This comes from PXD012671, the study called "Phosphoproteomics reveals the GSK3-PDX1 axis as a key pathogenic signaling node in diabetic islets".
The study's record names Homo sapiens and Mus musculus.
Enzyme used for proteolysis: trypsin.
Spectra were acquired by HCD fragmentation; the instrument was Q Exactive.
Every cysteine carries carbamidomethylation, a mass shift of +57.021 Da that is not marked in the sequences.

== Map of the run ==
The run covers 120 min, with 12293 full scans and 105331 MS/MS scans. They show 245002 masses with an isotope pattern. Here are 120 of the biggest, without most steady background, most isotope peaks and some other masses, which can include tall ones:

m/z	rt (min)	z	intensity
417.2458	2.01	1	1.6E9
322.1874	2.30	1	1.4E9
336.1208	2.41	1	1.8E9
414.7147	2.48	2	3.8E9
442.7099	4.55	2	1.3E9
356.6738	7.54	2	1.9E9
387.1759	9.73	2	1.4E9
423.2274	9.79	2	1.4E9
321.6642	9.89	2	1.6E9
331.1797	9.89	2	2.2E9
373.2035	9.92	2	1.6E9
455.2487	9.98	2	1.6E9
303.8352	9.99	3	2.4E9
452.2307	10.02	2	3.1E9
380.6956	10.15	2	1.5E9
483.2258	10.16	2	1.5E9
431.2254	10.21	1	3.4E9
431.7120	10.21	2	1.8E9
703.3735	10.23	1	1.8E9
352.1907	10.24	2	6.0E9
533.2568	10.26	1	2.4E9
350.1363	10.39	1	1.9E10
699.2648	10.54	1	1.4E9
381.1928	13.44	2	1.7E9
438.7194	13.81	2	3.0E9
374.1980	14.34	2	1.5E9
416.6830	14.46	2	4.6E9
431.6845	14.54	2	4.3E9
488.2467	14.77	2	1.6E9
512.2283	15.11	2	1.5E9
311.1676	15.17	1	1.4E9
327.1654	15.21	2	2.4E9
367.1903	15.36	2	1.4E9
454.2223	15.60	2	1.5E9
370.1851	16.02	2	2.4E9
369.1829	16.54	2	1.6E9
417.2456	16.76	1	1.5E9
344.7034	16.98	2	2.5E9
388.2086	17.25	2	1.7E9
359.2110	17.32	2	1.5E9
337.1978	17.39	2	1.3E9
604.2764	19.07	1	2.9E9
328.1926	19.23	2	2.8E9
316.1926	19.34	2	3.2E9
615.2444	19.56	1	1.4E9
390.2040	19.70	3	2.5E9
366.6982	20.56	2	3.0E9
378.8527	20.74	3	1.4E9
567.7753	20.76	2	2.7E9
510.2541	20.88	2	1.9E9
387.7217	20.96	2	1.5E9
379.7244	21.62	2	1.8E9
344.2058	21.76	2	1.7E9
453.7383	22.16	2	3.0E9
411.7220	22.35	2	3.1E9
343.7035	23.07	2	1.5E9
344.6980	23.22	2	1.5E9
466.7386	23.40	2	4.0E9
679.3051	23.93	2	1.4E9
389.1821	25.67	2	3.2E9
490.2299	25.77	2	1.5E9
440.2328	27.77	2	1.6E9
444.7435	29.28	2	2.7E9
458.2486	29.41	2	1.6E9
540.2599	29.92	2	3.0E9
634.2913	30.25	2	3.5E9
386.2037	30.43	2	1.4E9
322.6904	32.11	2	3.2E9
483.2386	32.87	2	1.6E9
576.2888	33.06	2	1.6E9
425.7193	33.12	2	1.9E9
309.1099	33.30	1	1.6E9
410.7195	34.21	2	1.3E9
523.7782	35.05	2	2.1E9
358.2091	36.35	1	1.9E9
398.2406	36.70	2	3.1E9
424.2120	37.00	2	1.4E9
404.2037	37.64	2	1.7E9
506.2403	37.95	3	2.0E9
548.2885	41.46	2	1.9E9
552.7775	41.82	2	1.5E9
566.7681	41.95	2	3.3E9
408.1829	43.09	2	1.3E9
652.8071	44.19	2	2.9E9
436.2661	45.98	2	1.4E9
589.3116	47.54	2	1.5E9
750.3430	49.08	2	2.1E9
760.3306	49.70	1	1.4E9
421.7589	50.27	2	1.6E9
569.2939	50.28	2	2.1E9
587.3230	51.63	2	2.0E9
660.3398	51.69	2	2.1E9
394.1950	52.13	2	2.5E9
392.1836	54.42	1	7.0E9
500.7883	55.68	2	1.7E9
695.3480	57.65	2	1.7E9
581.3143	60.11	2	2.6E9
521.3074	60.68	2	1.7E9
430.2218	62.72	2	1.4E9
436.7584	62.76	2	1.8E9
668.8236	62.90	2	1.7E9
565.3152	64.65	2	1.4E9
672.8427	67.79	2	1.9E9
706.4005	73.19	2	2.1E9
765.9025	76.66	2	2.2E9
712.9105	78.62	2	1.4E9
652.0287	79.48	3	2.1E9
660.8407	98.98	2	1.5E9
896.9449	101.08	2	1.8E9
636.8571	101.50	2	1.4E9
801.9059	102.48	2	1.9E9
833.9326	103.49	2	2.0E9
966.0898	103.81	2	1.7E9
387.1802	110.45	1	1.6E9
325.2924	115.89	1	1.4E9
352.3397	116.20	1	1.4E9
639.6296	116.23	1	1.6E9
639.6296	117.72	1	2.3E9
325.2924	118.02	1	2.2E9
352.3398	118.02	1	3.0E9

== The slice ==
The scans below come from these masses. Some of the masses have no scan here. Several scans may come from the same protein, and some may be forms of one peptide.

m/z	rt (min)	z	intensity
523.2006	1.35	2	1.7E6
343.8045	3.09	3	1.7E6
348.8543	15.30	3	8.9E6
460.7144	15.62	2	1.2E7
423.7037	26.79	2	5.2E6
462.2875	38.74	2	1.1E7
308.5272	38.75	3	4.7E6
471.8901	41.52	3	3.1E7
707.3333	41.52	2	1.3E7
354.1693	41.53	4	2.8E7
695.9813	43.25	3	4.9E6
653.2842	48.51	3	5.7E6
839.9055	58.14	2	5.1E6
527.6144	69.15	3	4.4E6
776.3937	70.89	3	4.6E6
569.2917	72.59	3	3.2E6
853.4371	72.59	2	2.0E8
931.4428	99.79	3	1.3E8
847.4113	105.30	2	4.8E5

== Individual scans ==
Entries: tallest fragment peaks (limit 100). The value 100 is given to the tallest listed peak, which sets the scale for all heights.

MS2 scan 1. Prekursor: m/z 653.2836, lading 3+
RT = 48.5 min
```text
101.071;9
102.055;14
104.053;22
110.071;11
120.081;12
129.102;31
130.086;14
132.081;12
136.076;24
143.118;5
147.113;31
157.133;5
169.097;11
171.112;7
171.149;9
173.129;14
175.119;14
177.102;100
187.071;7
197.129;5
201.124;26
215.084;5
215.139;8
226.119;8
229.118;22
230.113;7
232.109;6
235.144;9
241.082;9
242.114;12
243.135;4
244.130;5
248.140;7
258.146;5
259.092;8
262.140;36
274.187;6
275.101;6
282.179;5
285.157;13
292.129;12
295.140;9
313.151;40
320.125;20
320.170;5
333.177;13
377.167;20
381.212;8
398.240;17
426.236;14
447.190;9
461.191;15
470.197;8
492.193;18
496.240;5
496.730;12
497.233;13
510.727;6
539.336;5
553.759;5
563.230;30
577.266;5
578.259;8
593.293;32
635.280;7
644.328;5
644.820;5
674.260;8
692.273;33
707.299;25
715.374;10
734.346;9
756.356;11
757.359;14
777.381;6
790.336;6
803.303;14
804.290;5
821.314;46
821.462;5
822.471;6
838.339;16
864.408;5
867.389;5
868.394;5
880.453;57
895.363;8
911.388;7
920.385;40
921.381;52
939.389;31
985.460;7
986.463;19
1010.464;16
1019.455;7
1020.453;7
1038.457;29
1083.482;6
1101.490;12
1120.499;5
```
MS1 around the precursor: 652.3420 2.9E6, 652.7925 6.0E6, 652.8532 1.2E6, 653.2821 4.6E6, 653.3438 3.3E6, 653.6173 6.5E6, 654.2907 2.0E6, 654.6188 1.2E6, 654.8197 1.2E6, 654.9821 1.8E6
Peptide matches:
  YREEEMTVVEEADDDK (99%)
Protein: Beta-catenin-like protein 1 (CTNNBL1, Q8WYA6)
Marked peaks: 921.381 is b7-H2O | 821.314 is y7 | 920.385 is y8 | 262.140 is y2 | 692.273 is y6 | 147.113 is y1 | 129.102 is y1-H2O | 939.389 is b7 | 563.230 is y5 | 1038.457 is b8 | 707.299 is b5 | 136.076 is immonium Y | 104.053 is immonium M | 377.167 is y3 | 492.193 is y4 | 838.339 is b6 | 1010.464 is a8 | 461.191 is b7-H2O++ | 130.086 is y1-NH3 | 102.055 is immonium E | 803.303 is y7-H2O | 674.260 is y6-H2O | 470.197 is b7++ | 578.259 is b4 | 911.388 is a7 | 1020.453 is b8-H2O | 1019.455 is y9 | 510.727 is b8-H2O++ | 804.290 is y7-NH3 | 320.170 is b2 | 244.130 is y2-H2O | 1120.499 is y10

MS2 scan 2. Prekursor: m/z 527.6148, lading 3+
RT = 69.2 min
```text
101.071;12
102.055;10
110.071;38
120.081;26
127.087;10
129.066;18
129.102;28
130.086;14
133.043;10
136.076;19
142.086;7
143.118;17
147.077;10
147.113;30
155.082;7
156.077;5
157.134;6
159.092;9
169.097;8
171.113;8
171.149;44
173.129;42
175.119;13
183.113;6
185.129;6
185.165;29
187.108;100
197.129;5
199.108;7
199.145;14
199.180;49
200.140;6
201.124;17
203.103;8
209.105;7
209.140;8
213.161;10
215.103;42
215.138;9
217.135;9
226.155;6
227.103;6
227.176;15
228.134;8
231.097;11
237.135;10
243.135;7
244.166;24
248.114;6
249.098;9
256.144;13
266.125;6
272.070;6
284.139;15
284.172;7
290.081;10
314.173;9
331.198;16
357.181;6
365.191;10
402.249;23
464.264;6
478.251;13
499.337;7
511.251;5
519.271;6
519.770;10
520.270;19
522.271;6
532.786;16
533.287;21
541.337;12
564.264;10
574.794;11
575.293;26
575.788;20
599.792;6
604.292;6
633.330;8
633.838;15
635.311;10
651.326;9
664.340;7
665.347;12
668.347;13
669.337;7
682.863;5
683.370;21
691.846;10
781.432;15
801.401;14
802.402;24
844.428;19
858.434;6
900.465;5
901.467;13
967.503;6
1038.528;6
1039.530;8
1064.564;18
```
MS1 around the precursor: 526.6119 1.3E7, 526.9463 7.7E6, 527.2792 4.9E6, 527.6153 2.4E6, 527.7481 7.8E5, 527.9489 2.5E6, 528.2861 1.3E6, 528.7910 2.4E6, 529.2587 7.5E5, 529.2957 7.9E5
Peptide matches:
  VVLAAHECLLCAPK (90%)
Protein: TRPM8 channel-associated factor 2 (TCAF2, A6NFQ2)
Marked peaks: 171.149 is a2 | 110.071 is immonium H | 147.113 is y1 | 129.102 is y1-H2O | 244.166 is y2 | 199.145 is b2 | 130.086 is y1-NH3 | 133.043 is immonium C(cam) | 564.264 is y9++ | 691.846 is y12++ | 102.055 is immonium E | 635.311 is y11++ | 669.337 is b12++ | 226.155 is y2-H2O | 599.792 is y10++

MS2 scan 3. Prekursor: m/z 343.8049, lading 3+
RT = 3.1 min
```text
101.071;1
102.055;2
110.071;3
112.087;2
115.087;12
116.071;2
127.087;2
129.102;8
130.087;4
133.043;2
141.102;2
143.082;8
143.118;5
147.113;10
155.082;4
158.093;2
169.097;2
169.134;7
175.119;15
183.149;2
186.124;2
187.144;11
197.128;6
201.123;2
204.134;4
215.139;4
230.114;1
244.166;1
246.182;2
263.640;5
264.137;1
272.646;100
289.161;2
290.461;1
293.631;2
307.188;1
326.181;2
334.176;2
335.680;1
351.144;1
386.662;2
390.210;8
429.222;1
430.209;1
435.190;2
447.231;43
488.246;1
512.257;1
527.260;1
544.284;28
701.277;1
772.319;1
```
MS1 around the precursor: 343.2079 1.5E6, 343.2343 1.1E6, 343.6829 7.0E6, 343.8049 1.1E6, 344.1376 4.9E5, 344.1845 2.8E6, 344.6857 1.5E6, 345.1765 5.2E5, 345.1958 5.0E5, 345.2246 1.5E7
Peptide matches:
  CPADCHNR (90%)
Protein: Tenascin (TNC, P24821)
Marked peaks: 175.119 is y1 | 110.071 is immonium H | 158.093 is y1-NH3 | 293.631 is y4++ | 133.043 is a1 | 112.087 is immonium R-NH3 | 386.662 is y6++ | 289.161 is y2 | 435.190 is y7++ | 290.461 is y7+++ | 701.277 is y5 | 772.319 is y6 | 351.144 is y5++

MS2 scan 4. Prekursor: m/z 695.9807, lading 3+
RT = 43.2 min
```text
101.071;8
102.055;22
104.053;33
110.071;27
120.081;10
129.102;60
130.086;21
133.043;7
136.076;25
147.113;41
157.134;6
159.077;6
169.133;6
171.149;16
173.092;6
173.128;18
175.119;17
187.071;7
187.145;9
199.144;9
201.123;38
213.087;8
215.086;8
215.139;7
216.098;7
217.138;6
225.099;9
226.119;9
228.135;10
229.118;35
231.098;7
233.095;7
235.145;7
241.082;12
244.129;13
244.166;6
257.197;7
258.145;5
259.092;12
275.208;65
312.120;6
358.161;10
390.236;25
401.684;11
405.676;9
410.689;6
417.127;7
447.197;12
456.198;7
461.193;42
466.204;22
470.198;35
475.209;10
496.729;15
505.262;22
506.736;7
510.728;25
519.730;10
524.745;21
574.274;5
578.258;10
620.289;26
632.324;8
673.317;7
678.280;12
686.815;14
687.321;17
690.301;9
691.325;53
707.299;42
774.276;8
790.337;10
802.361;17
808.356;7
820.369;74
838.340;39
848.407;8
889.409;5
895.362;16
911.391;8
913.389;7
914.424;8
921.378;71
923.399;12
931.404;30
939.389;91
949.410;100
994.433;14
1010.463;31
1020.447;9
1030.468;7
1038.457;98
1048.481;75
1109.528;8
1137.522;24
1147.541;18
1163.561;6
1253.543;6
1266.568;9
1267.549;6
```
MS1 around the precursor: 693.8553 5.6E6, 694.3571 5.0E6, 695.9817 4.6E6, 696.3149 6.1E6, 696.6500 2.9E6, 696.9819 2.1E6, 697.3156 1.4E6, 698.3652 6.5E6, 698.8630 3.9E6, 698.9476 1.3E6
Relative to scan 1, this peptide measures about 128.09 Da heavier. Recurring here: scan 1's b4, b5, b6, b7, b7++, b8 and y1. Moved by the same mass: that scan's y2 to 390.236 (y3 here), y3 to 505.262 (y4 here), y4 to 620.289 (y5 here), y5 to 691.325 (y6 here), y6 to 820.369 (y7 here).
Peptide matches:
  YREEEMTVVEEADDDKK (99%)
Protein: Beta-catenin-like protein 1 (CTNNBL1, Q8WYA6)
Marked peaks: 949.410 is y8 | 1038.457 is b8 | 939.389 is b7 | 1048.481 is y9 | 820.369 is y7 | 921.378 is b7-H2O | 275.208 is y2 | 129.102 is y1-H2O | 691.325 is y6 | 707.299 is b5 | 461.193 is b7-H2O++ | 147.113 is y1 | 838.340 is b6 | 201.123 is int TV | 470.198 is b7++ | 229.118 is int VE | 104.053 is immonium M | 1010.463 is a8 | 931.404 is y8-H2O | 620.289 is y5 | 510.728 is b8-H2O++ | 390.236 is y3 | 136.076 is immonium Y | 1137.522 is b9 | 466.204 is y8-H2O++ | 505.262 is y4 | 102.055 is immonium E | 524.745 is y9++ | 130.086 is y1-NH3 | 173.128 is int TV-CO | 1147.541 is y10 | 802.361 is y7-H2O | 171.149 is int VV-CO | 244.129 is y4-H2O++ | 259.092 is int EE | 241.082 is int EE-H2O | 401.684 is y7-H2O++ | 519.730 is b8++ | 358.161 is int VEE | 475.209 is y8++ | 578.258 is b4 | 199.144 is int VV | 1266.568 is b10 | 690.301 is precursor-NH3+++ | 1020.447 is b8-H2O | 1109.528 is a9 | 911.391 is a7 | 215.086 is int MT-H2O | 233.095 is int MT | 417.127 is int ADDD | 231.098 is int EE-CO | 1030.468 is y9-H2O | 673.317 is y6-H2O | 187.071 is int AD | 257.197 is y2-H2O | 159.077 is int AD-CO | 410.689 is y7++ | 574.274 is y10++

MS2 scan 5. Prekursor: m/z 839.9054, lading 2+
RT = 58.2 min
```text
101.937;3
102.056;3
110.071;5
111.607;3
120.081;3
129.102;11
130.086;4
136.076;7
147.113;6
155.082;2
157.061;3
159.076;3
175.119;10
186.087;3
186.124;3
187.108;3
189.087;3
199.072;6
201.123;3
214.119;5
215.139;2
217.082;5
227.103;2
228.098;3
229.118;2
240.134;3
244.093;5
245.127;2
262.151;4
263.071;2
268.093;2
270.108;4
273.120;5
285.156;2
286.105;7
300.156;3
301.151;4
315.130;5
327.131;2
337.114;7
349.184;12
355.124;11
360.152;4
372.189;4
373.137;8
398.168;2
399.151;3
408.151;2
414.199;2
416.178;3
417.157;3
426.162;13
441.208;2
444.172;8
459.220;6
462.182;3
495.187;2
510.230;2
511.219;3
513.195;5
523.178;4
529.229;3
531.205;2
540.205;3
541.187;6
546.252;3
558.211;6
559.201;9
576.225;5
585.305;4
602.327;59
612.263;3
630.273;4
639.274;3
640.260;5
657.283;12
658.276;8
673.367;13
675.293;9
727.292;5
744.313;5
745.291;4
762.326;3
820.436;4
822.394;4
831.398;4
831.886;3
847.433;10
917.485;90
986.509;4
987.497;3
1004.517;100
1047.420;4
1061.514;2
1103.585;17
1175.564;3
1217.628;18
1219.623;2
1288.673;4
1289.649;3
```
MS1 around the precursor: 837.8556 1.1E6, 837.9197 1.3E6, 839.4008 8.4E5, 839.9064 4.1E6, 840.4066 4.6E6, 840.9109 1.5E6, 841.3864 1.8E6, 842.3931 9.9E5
Peptide matches:
  ESSSANVSPFAPGVSSR (99%)
Protein: HEAT repeat-containing protein 5B (HEATR5B, Q9P2D3)
Marked peaks: 1004.517 is y10 | 917.485 is y9 | 602.327 is y6 | 1217.628 is y12 | 1103.585 is y11 | 673.367 is y7 | 349.184 is y3 | 657.283 is b7-H2O | 175.119 is y1 | 675.293 is b7 | 559.201 is b6-NH3 | 444.172 is b5-H2O | 373.137 is b4-H2O | 286.105 is b3-H2O | 558.211 is b6-H2O | 199.072 is b2-H2O | 576.225 is b6 | 217.082 is b2 | 744.313 is b8-H2O | 273.120 is int SAN | 214.119 is int NV | 1288.673 is y13 | 831.398 is precursor-NH3++ | 986.509 is y10-H2O | 360.152 is int SSAN | 585.305 is y6-NH3 | 372.189 is int SANV | 262.151 is y2 | 820.436 is y8 | 301.151 is int NVS | 186.087 is int AN | 462.182 is b5 | 186.124 is int NV-CO | 102.056 is a1 | 987.497 is y10-NH3 | 120.081 is immonium F | 762.326 is b8 | 159.076 is int SA | 189.087 is a2 | 187.108 is int VS | 245.127 is y2-NH3 | 285.156 is int ANV | 155.082 is int PG

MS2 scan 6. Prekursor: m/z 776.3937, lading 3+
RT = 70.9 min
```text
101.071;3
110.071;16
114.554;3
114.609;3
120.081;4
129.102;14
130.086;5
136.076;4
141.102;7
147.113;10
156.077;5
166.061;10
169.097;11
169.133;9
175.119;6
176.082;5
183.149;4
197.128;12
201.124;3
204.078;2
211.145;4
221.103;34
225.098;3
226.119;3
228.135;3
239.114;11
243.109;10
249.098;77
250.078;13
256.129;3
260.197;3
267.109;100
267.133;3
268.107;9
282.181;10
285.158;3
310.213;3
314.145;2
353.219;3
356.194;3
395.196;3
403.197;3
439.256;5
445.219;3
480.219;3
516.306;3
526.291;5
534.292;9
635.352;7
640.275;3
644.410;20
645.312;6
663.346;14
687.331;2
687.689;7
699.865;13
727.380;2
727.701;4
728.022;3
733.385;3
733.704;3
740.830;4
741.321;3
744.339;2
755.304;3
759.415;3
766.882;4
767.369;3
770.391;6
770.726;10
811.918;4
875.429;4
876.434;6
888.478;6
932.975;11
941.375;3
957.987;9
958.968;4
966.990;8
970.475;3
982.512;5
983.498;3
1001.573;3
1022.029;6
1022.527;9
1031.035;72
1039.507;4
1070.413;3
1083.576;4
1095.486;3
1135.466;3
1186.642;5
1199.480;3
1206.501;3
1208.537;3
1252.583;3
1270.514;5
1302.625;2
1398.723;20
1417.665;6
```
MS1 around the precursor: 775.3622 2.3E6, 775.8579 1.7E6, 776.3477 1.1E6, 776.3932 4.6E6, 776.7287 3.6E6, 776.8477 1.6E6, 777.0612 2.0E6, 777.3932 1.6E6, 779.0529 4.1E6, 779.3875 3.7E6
Peptide matches:
  EHPVIESHPDNALEDLRLDK (99%)
Protein: NEDD8-activating enzyme E1 regulatory subunit (NAE1, Q13564)
Marked peaks: 267.109 is b2 | 249.098 is b2-H2O | 1031.035 is y18++ | 644.410 is y5 | 1398.723 is y12 | 110.071 is immonium H | 663.346 is int PVIESH | 129.102 is y1-H2O | 699.865 is y12++ | 197.128 is int PV | 932.975 is y16++ | 239.114 is a2 | 770.726 is precursor-H2O+++ isotope | 147.113 is y1 | 1022.527 is y18-NH3++ | 169.133 is int PV-CO | 687.689 is y18+++ | 876.434 is y15++ | 888.478 is y7 | 770.391 is precursor-H2O+++ | 1022.029 is y18-H2O++ | 439.256 is int PVIE | 1186.642 is y10 | 130.086 is y1-NH3 | 982.512 is y17++ | 526.291 is int PVIES | 811.918 is y14++ | 310.213 is int PVI | 445.219 is b4-H2O | 225.098 is int SH

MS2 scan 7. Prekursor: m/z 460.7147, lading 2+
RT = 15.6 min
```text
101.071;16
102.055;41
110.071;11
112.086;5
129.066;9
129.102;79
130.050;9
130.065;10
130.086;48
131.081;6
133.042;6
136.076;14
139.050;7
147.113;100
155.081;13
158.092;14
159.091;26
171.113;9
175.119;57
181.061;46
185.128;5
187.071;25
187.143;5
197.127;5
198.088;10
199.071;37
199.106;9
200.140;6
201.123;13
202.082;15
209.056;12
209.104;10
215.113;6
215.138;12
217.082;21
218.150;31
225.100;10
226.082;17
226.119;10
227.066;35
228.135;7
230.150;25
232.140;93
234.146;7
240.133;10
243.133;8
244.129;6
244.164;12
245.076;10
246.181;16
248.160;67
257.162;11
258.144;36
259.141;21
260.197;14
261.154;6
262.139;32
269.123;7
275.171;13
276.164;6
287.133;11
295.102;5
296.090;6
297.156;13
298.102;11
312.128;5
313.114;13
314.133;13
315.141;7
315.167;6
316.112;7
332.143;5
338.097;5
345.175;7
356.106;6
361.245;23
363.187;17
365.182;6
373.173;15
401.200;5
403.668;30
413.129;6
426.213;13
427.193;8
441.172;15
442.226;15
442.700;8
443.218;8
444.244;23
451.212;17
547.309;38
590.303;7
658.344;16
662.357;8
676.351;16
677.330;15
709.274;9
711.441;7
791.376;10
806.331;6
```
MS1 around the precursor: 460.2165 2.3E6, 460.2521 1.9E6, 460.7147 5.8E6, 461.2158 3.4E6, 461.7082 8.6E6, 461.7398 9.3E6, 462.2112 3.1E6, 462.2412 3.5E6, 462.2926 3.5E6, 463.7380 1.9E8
Peptide matches:
  EDEGEITK (99%)
Protein: Tenascin (TNC, P24821)
Marked peaks: 147.113 is y1 | 129.102 is y1-H2O | 248.160 is y2 | 130.086 is y1-NH3 | 102.055 is a1 | 547.309 is y5 | 227.066 is b2-H2O | 230.150 is y2-H2O | 361.245 is y3 | 217.082 is a2 | 676.351 is y6 | 658.344 is y6-H2O | 298.102 is int EGE-H2O | 245.076 is b2 | 791.376 is y7 | 316.112 is int EGE | 413.129 is b4-H2O | 356.106 is b3-H2O | 401.200 is int GEIT

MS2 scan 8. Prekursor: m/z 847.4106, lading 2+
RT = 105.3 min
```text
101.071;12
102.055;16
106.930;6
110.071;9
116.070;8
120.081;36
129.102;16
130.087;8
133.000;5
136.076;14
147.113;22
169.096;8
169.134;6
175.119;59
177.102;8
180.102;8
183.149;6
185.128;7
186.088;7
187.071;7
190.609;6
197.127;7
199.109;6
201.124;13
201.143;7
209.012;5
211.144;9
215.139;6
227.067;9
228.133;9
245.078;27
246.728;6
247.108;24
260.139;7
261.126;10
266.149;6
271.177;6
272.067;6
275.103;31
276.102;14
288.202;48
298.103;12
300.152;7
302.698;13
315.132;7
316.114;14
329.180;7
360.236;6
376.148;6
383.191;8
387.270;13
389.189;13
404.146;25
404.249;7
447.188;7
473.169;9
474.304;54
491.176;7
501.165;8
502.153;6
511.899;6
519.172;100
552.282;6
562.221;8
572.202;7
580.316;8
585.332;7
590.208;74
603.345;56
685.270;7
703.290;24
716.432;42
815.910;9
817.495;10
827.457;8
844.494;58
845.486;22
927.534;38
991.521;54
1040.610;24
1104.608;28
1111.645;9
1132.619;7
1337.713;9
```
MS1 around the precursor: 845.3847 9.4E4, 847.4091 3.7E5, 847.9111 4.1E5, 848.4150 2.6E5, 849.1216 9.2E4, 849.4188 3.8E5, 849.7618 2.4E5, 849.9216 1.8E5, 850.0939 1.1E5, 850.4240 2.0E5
Peptide matches:
  (pyro)-QYEDALM(ox)QLESVLR (99%)
Protein: Cytochrome P450 20A1 (CYP20A1, Q6UW02)
Marked peaks: 519.172 is b4 | 590.208 is b5 | 175.119 is y1 | 844.494 is y7 | 603.345 is y5 | 474.304 is y4 | 991.521 is y8 | 288.202 is y2 | 716.432 is y6 | 275.103 is b2 | 1104.608 is y9 | 245.078 is int ED | 404.146 is b3 | 1040.610 is y9-CH4SO | 703.290 is b6 | 247.108 is a2 | 102.055 is immonium E | 316.114 is int EDA | 136.076 is immonium Y | 276.102 is int M(ox)Q | 387.270 is y3 | 298.103 is int EDA-H2O | 101.071 is immonium Q | 261.126 is int LM(ox) | 1111.645 is y10-CH4SO | 227.067 is int ED-H2O | 827.457 is y7-NH3 | 501.165 is b4-H2O | 572.202 is b5-H2O | 491.176 is a4 | 585.332 is y5-H2O | 187.071 is int DA | 185.128 is int AL | 447.188 is int DALM(ox) | 271.177 is y2-NH3 | 502.153 is b4-NH3 | 376.148 is a3

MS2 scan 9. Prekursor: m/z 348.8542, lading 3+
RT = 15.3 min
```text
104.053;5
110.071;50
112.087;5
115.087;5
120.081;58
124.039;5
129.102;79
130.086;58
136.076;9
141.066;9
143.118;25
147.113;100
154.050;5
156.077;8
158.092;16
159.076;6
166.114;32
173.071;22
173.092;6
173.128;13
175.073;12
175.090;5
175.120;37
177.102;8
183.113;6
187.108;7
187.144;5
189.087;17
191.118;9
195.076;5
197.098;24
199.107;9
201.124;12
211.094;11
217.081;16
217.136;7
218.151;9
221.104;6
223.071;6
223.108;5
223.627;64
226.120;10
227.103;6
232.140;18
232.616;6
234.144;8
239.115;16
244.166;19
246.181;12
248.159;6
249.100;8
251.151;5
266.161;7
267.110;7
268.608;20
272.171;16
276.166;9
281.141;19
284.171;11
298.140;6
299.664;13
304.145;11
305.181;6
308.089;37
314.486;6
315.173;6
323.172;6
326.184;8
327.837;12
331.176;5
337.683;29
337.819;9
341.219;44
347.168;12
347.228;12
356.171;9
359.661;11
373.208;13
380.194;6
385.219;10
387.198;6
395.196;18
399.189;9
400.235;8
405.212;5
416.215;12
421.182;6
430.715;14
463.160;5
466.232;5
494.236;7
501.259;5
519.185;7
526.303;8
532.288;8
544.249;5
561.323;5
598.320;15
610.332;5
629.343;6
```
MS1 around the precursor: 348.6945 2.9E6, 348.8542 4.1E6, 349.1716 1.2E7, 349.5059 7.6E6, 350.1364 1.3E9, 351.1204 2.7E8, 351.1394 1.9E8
Peptide matches:
  KSEAPFTHK (99%)
Protein: Nexilin (NEXN, Q0ZGT2)
Marked peaks: 147.113 is y1 | 129.102 is y1-H2O | 120.081 is immonium F | 130.086 is y1-NH3 | 110.071 is immonium H | 416.215 is b4 | 284.171 is y2 | 385.219 is y3 | 399.189 is b4-NH3 | 199.107 is b2-NH3 | 532.288 is y4 | 266.161 is y2-H2O | 629.343 is y5 | 315.173 is y5++ | 173.092 is b3++ | 298.140 is int EAP

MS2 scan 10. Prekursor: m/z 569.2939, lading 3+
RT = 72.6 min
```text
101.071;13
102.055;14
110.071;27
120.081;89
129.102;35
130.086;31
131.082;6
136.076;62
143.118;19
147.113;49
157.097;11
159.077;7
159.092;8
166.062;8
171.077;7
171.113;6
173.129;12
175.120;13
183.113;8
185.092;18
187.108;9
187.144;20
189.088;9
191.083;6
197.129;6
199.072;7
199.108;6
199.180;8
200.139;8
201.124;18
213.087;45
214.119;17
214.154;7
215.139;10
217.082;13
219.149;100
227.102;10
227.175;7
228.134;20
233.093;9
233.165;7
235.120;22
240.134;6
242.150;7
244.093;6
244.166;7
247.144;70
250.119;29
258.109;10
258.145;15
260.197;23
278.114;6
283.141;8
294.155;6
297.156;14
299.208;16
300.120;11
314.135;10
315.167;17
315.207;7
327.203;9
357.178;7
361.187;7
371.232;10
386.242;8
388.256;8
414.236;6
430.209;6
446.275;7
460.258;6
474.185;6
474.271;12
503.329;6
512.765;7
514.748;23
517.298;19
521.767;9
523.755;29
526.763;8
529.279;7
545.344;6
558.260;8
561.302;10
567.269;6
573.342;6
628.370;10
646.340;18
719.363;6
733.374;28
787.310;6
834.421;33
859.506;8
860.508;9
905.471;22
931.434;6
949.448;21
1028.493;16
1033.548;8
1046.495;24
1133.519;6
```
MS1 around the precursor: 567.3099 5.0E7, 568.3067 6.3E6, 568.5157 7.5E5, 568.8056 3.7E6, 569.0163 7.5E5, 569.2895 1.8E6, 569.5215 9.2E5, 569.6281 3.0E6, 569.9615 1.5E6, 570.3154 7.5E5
Peptide matches:
  VFVGGLSPDTSEEQIK (99%)
Protein: Heterogeneous nuclear ribonucleoprotein D-like (HNRNPDL, O14979)
Marked peaks: 219.149 is a2 | 120.081 is immonium F | 247.144 is b2 | 147.113 is y1 | 213.087 is int PD | 129.102 is y1-H2O | 834.421 is y7 | 130.086 is y1-NH3 | 523.755 is y9++ | 733.374 is y6 | 1046.495 is y9 | 260.197 is y2 | 514.748 is y9-H2O++ | 949.448 is y8 | 228.134 is int GGL | 143.118 is int GL-CO | 517.298 is y4 | 646.340 is y5 | 185.092 is int SP | 201.124 is int LS | 315.167 is int GGLS | 214.119 is int VGG | 1028.493 is y9-H2O | 258.145 is int GLS | 102.055 is immonium E | 217.082 is int DT | 101.071 is immonium Q | 173.129 is int LS-CO | 157.097 is int VG | 300.120 is int SPD | 314.135 is int PDT | 258.109 is int EQ | 371.232 is y3-NH3 | 327.203 is int VGGL | 189.088 is int TS | 183.113 is int LS-H2O | 388.256 is y3 | 558.260 is y10-H2O++ | 242.150 is int QI | 361.187 is int FVGG | 214.154 is int QI-CO | 171.077 is int TS-H2O | 199.072 is int DT-H2O | 545.344 is a6 | 171.113 is int GL | 931.434 is y8-H2O | 474.185 is int SEEQ | 460.258 is b5 | 567.269 is y10++ | 573.342 is b6 | 240.134 is int GLS-H2O

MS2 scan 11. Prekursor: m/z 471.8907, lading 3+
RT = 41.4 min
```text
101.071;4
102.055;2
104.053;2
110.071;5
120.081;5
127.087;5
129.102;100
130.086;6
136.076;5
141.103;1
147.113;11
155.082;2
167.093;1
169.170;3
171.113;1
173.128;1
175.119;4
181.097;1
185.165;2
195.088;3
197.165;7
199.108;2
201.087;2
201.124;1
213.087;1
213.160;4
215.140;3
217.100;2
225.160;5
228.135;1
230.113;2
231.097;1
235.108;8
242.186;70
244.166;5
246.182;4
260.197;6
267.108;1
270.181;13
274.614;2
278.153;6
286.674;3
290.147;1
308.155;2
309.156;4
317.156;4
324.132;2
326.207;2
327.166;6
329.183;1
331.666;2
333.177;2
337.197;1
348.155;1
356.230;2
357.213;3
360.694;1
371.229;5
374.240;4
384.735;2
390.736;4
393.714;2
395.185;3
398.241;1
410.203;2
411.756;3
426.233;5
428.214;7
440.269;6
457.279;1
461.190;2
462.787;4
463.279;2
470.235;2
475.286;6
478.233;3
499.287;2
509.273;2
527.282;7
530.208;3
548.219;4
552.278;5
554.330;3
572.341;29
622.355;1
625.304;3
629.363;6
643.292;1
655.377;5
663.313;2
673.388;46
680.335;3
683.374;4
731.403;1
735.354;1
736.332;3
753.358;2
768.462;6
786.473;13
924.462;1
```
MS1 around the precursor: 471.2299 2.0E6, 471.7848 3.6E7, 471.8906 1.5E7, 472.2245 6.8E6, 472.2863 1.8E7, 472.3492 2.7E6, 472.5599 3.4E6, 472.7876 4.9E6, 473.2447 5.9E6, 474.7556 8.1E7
Peptide matches:
  GHEHSIQFAEMK (90%)
Protein: Tenascin (TNC, P24821)
Marked peaks: 129.102 is y1-H2O | 147.113 is y1 | 130.086 is y1-NH3 | 278.153 is y2 | 120.081 is immonium F | 110.071 is immonium H | 101.071 is immonium Q | 548.219 is b5 | 395.185 is b7++ | 625.304 is y5 | 195.088 is b2 | 530.208 is b5-H2O | 736.332 is y6-NH3 | 478.233 is y4 | 274.614 is b5++ | 461.190 is b4 | 324.132 is b3 | 102.055 is immonium E | 104.053 is immonium M | 753.358 is y6 | 167.093 is a2 | 231.097 is b4++ | 643.292 is b6-H2O | 735.354 is y6-H2O

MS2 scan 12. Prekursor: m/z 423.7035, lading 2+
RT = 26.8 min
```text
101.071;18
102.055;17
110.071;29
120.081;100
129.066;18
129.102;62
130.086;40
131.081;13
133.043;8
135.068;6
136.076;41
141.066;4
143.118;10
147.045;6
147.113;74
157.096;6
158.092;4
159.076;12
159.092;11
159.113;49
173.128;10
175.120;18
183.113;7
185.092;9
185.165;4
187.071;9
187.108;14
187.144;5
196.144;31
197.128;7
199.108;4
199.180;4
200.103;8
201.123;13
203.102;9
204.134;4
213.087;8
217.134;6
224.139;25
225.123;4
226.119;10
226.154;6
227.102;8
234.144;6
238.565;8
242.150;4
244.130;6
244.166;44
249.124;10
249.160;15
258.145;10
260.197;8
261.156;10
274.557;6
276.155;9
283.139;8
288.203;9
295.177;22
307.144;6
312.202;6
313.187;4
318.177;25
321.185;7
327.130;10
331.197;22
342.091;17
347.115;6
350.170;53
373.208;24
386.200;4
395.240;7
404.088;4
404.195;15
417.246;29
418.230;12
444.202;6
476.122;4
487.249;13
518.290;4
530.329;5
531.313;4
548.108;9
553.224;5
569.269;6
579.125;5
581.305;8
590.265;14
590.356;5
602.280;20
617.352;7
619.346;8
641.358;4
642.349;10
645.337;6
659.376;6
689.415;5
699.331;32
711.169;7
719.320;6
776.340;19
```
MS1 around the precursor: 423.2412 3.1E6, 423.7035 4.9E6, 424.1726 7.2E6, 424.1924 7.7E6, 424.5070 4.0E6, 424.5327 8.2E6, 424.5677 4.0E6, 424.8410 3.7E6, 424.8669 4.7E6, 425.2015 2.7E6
Peptide matches:
  FPDNPEK (99%)
Protein: Beta-catenin-like protein 1 (CTNNBL1, Q8WYA6)
Marked peaks: 120.081 is immonium F | 147.113 is y1 | 129.102 is y1-H2O | 350.170 is y6++ | 130.086 is y1-NH3 | 699.331 is y6 | 373.208 is y3 | 602.280 is y5 | 102.055 is immonium E | 487.249 is y4 | 327.130 is int PDN | 258.145 is y2-H2O | 276.155 is y2 | 217.134 is a2 | 244.130 is y4++ | 553.224 is int PDNPE

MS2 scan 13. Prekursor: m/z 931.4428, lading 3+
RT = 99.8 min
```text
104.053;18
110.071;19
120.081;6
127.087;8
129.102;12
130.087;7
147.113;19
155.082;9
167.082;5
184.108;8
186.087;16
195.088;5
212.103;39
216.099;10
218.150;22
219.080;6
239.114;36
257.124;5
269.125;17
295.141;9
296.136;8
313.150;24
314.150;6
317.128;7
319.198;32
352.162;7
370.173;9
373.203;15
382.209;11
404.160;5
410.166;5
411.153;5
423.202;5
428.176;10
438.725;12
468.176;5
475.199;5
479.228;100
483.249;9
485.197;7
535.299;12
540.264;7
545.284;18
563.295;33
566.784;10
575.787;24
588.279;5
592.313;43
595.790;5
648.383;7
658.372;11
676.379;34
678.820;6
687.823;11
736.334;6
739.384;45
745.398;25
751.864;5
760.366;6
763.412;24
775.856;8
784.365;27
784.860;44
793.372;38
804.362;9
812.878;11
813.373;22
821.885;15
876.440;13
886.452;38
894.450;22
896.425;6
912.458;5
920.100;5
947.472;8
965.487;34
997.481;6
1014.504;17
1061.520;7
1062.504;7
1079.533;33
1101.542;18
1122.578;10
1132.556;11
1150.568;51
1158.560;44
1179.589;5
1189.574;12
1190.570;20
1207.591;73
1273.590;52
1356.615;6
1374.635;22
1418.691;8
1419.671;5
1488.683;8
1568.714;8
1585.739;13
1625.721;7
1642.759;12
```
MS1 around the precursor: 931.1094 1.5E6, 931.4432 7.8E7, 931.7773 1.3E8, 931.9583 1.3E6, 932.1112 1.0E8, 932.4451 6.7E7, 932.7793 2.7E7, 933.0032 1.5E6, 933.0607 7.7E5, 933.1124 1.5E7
Peptide matches: none found

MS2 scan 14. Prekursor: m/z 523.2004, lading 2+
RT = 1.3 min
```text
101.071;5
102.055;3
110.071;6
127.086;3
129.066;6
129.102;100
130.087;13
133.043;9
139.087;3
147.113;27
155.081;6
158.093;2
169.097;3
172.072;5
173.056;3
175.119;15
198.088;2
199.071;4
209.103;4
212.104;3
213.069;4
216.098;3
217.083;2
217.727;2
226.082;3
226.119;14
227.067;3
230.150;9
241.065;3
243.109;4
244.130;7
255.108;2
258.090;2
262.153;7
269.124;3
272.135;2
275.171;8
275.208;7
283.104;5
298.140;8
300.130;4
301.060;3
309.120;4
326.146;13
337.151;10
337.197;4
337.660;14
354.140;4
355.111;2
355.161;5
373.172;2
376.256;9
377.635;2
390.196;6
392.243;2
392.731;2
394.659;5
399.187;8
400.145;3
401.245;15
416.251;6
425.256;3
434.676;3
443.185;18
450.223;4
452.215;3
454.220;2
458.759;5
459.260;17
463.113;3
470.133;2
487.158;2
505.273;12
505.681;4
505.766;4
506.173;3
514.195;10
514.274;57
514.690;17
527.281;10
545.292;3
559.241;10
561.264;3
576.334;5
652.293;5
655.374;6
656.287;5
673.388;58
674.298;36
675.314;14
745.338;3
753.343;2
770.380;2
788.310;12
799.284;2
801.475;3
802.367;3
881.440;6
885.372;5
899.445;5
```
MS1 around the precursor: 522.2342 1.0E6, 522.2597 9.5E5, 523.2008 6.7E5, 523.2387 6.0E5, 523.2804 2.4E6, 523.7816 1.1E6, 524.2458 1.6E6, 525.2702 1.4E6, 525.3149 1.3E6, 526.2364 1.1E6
Peptide matches:
  CPNDCHSR (95%)
Protein: Tenascin (TNC, P24821)
Marked peaks: 443.185 is y7++ | 514.690 is precursor-NH3++ | 175.119 is y1 | 788.310 is y6 | 514.195 is precursor-H2O++ | 559.241 is y4 | 133.043 is a1 | 262.153 is y2 | 110.071 is immonium H | 885.372 is y7 | 394.659 is y6++ | 434.676 is y7-NH3++ | 258.090 is b2 | 158.093 is y1-NH3 | 355.111 is b3-NH3 | 487.158 is b4 | 470.133 is b4-NH3

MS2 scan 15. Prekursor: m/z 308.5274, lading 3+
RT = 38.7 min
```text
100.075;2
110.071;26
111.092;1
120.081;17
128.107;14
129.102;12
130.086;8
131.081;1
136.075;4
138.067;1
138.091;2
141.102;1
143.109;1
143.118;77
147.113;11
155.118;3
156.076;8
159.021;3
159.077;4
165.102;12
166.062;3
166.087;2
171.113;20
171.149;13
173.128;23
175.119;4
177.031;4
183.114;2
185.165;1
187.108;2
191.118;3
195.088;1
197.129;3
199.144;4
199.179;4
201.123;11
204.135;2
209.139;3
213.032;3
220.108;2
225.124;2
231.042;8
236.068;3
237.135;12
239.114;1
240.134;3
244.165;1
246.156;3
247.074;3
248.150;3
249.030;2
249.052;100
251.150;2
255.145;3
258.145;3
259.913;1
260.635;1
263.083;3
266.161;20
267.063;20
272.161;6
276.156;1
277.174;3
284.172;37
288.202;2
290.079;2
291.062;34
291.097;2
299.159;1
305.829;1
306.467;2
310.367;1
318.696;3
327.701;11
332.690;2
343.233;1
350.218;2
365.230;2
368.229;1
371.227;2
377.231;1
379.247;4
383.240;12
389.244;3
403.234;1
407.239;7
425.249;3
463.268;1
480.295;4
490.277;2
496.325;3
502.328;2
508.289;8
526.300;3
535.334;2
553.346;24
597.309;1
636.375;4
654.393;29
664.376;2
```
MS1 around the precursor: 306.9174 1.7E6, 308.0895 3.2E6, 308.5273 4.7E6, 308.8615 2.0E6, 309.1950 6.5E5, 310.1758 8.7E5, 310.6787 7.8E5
Peptide matches:
  AVVTGLVHK (99%)
Protein: Malonate--CoA ligase ACSF3, mitochondrial (ACSF3, Q4G176)
Marked peaks: 143.118 is a2 | 284.172 is y2 | 654.393 is y6 | 110.071 is immonium H | 553.346 is y5 | 266.161 is y2-H2O | 171.113 is b2 | 129.102 is y1-H2O | 383.240 is y3 | 147.113 is y1 | 327.701 is y6++ | 130.086 is y1-NH3 | 407.239 is int GLVH | 272.161 is int TGL | 277.174 is y5++ | 240.134 is int VTG-H2O | 318.696 is y6-H2O++ | 258.145 is int VTG | 496.325 is y4 | 350.218 is int LVH | 371.227 is b4 | 365.230 is y3-H2O | 343.233 is a4 | 377.231 is y7++ | 368.229 is y7-H2O++

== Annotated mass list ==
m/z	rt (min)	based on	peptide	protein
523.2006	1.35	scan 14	CPNDCHSR	TNC
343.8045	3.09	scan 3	CPADCHNR	TNC
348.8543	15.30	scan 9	KSEAPFTHK	NEXN
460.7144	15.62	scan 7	EDEGEITK	TNC
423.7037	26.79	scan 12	FPDNPEK	CTNNBL1
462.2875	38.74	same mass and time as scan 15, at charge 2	AVVTGLVHK	ACSF3
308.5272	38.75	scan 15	AVVTGLVHK	ACSF3
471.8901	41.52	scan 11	GHEHSIQFAEMK	TNC
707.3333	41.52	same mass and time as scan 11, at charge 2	GHEHSIQFAEMK	TNC
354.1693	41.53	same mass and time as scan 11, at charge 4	GHEHSIQFAEMK	TNC
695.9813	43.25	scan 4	YREEEMTVVEEADDDKK	CTNNBL1
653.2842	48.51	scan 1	YREEEMTVVEEADDDK	CTNNBL1
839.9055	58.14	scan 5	ESSSANVSPFAPGVSSR	HEATR5B
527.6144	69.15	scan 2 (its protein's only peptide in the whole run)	VVLAAHECLLCAPK	TCAF2 (rests on one peptide)
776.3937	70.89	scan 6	EHPVIESHPDNALEDLRLDK	NAE1
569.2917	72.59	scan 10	VFVGGLSPDTSEEQIK	HNRNPDL
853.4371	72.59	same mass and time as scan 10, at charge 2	VFVGGLSPDTSEEQIK	HNRNPDL
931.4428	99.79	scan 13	no label	-
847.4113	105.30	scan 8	(pyro)-QYEDALM(ox)QLESVLR	CYP20A1

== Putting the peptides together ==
- Scans 1, 4 and 12: 3 peptides of Beta-catenin-like protein 1 (CTNNBL1, Q8WYA6). These scans cover residues 41-57 and 103-109 of its 563 residues.
- Scans 3, 7, 11 and 14: 4 peptides of Tenascin (TNC, P24821). These scans cover residues 377-384, 439-446, 752-759 and 2174-2185 of its 2201 residues.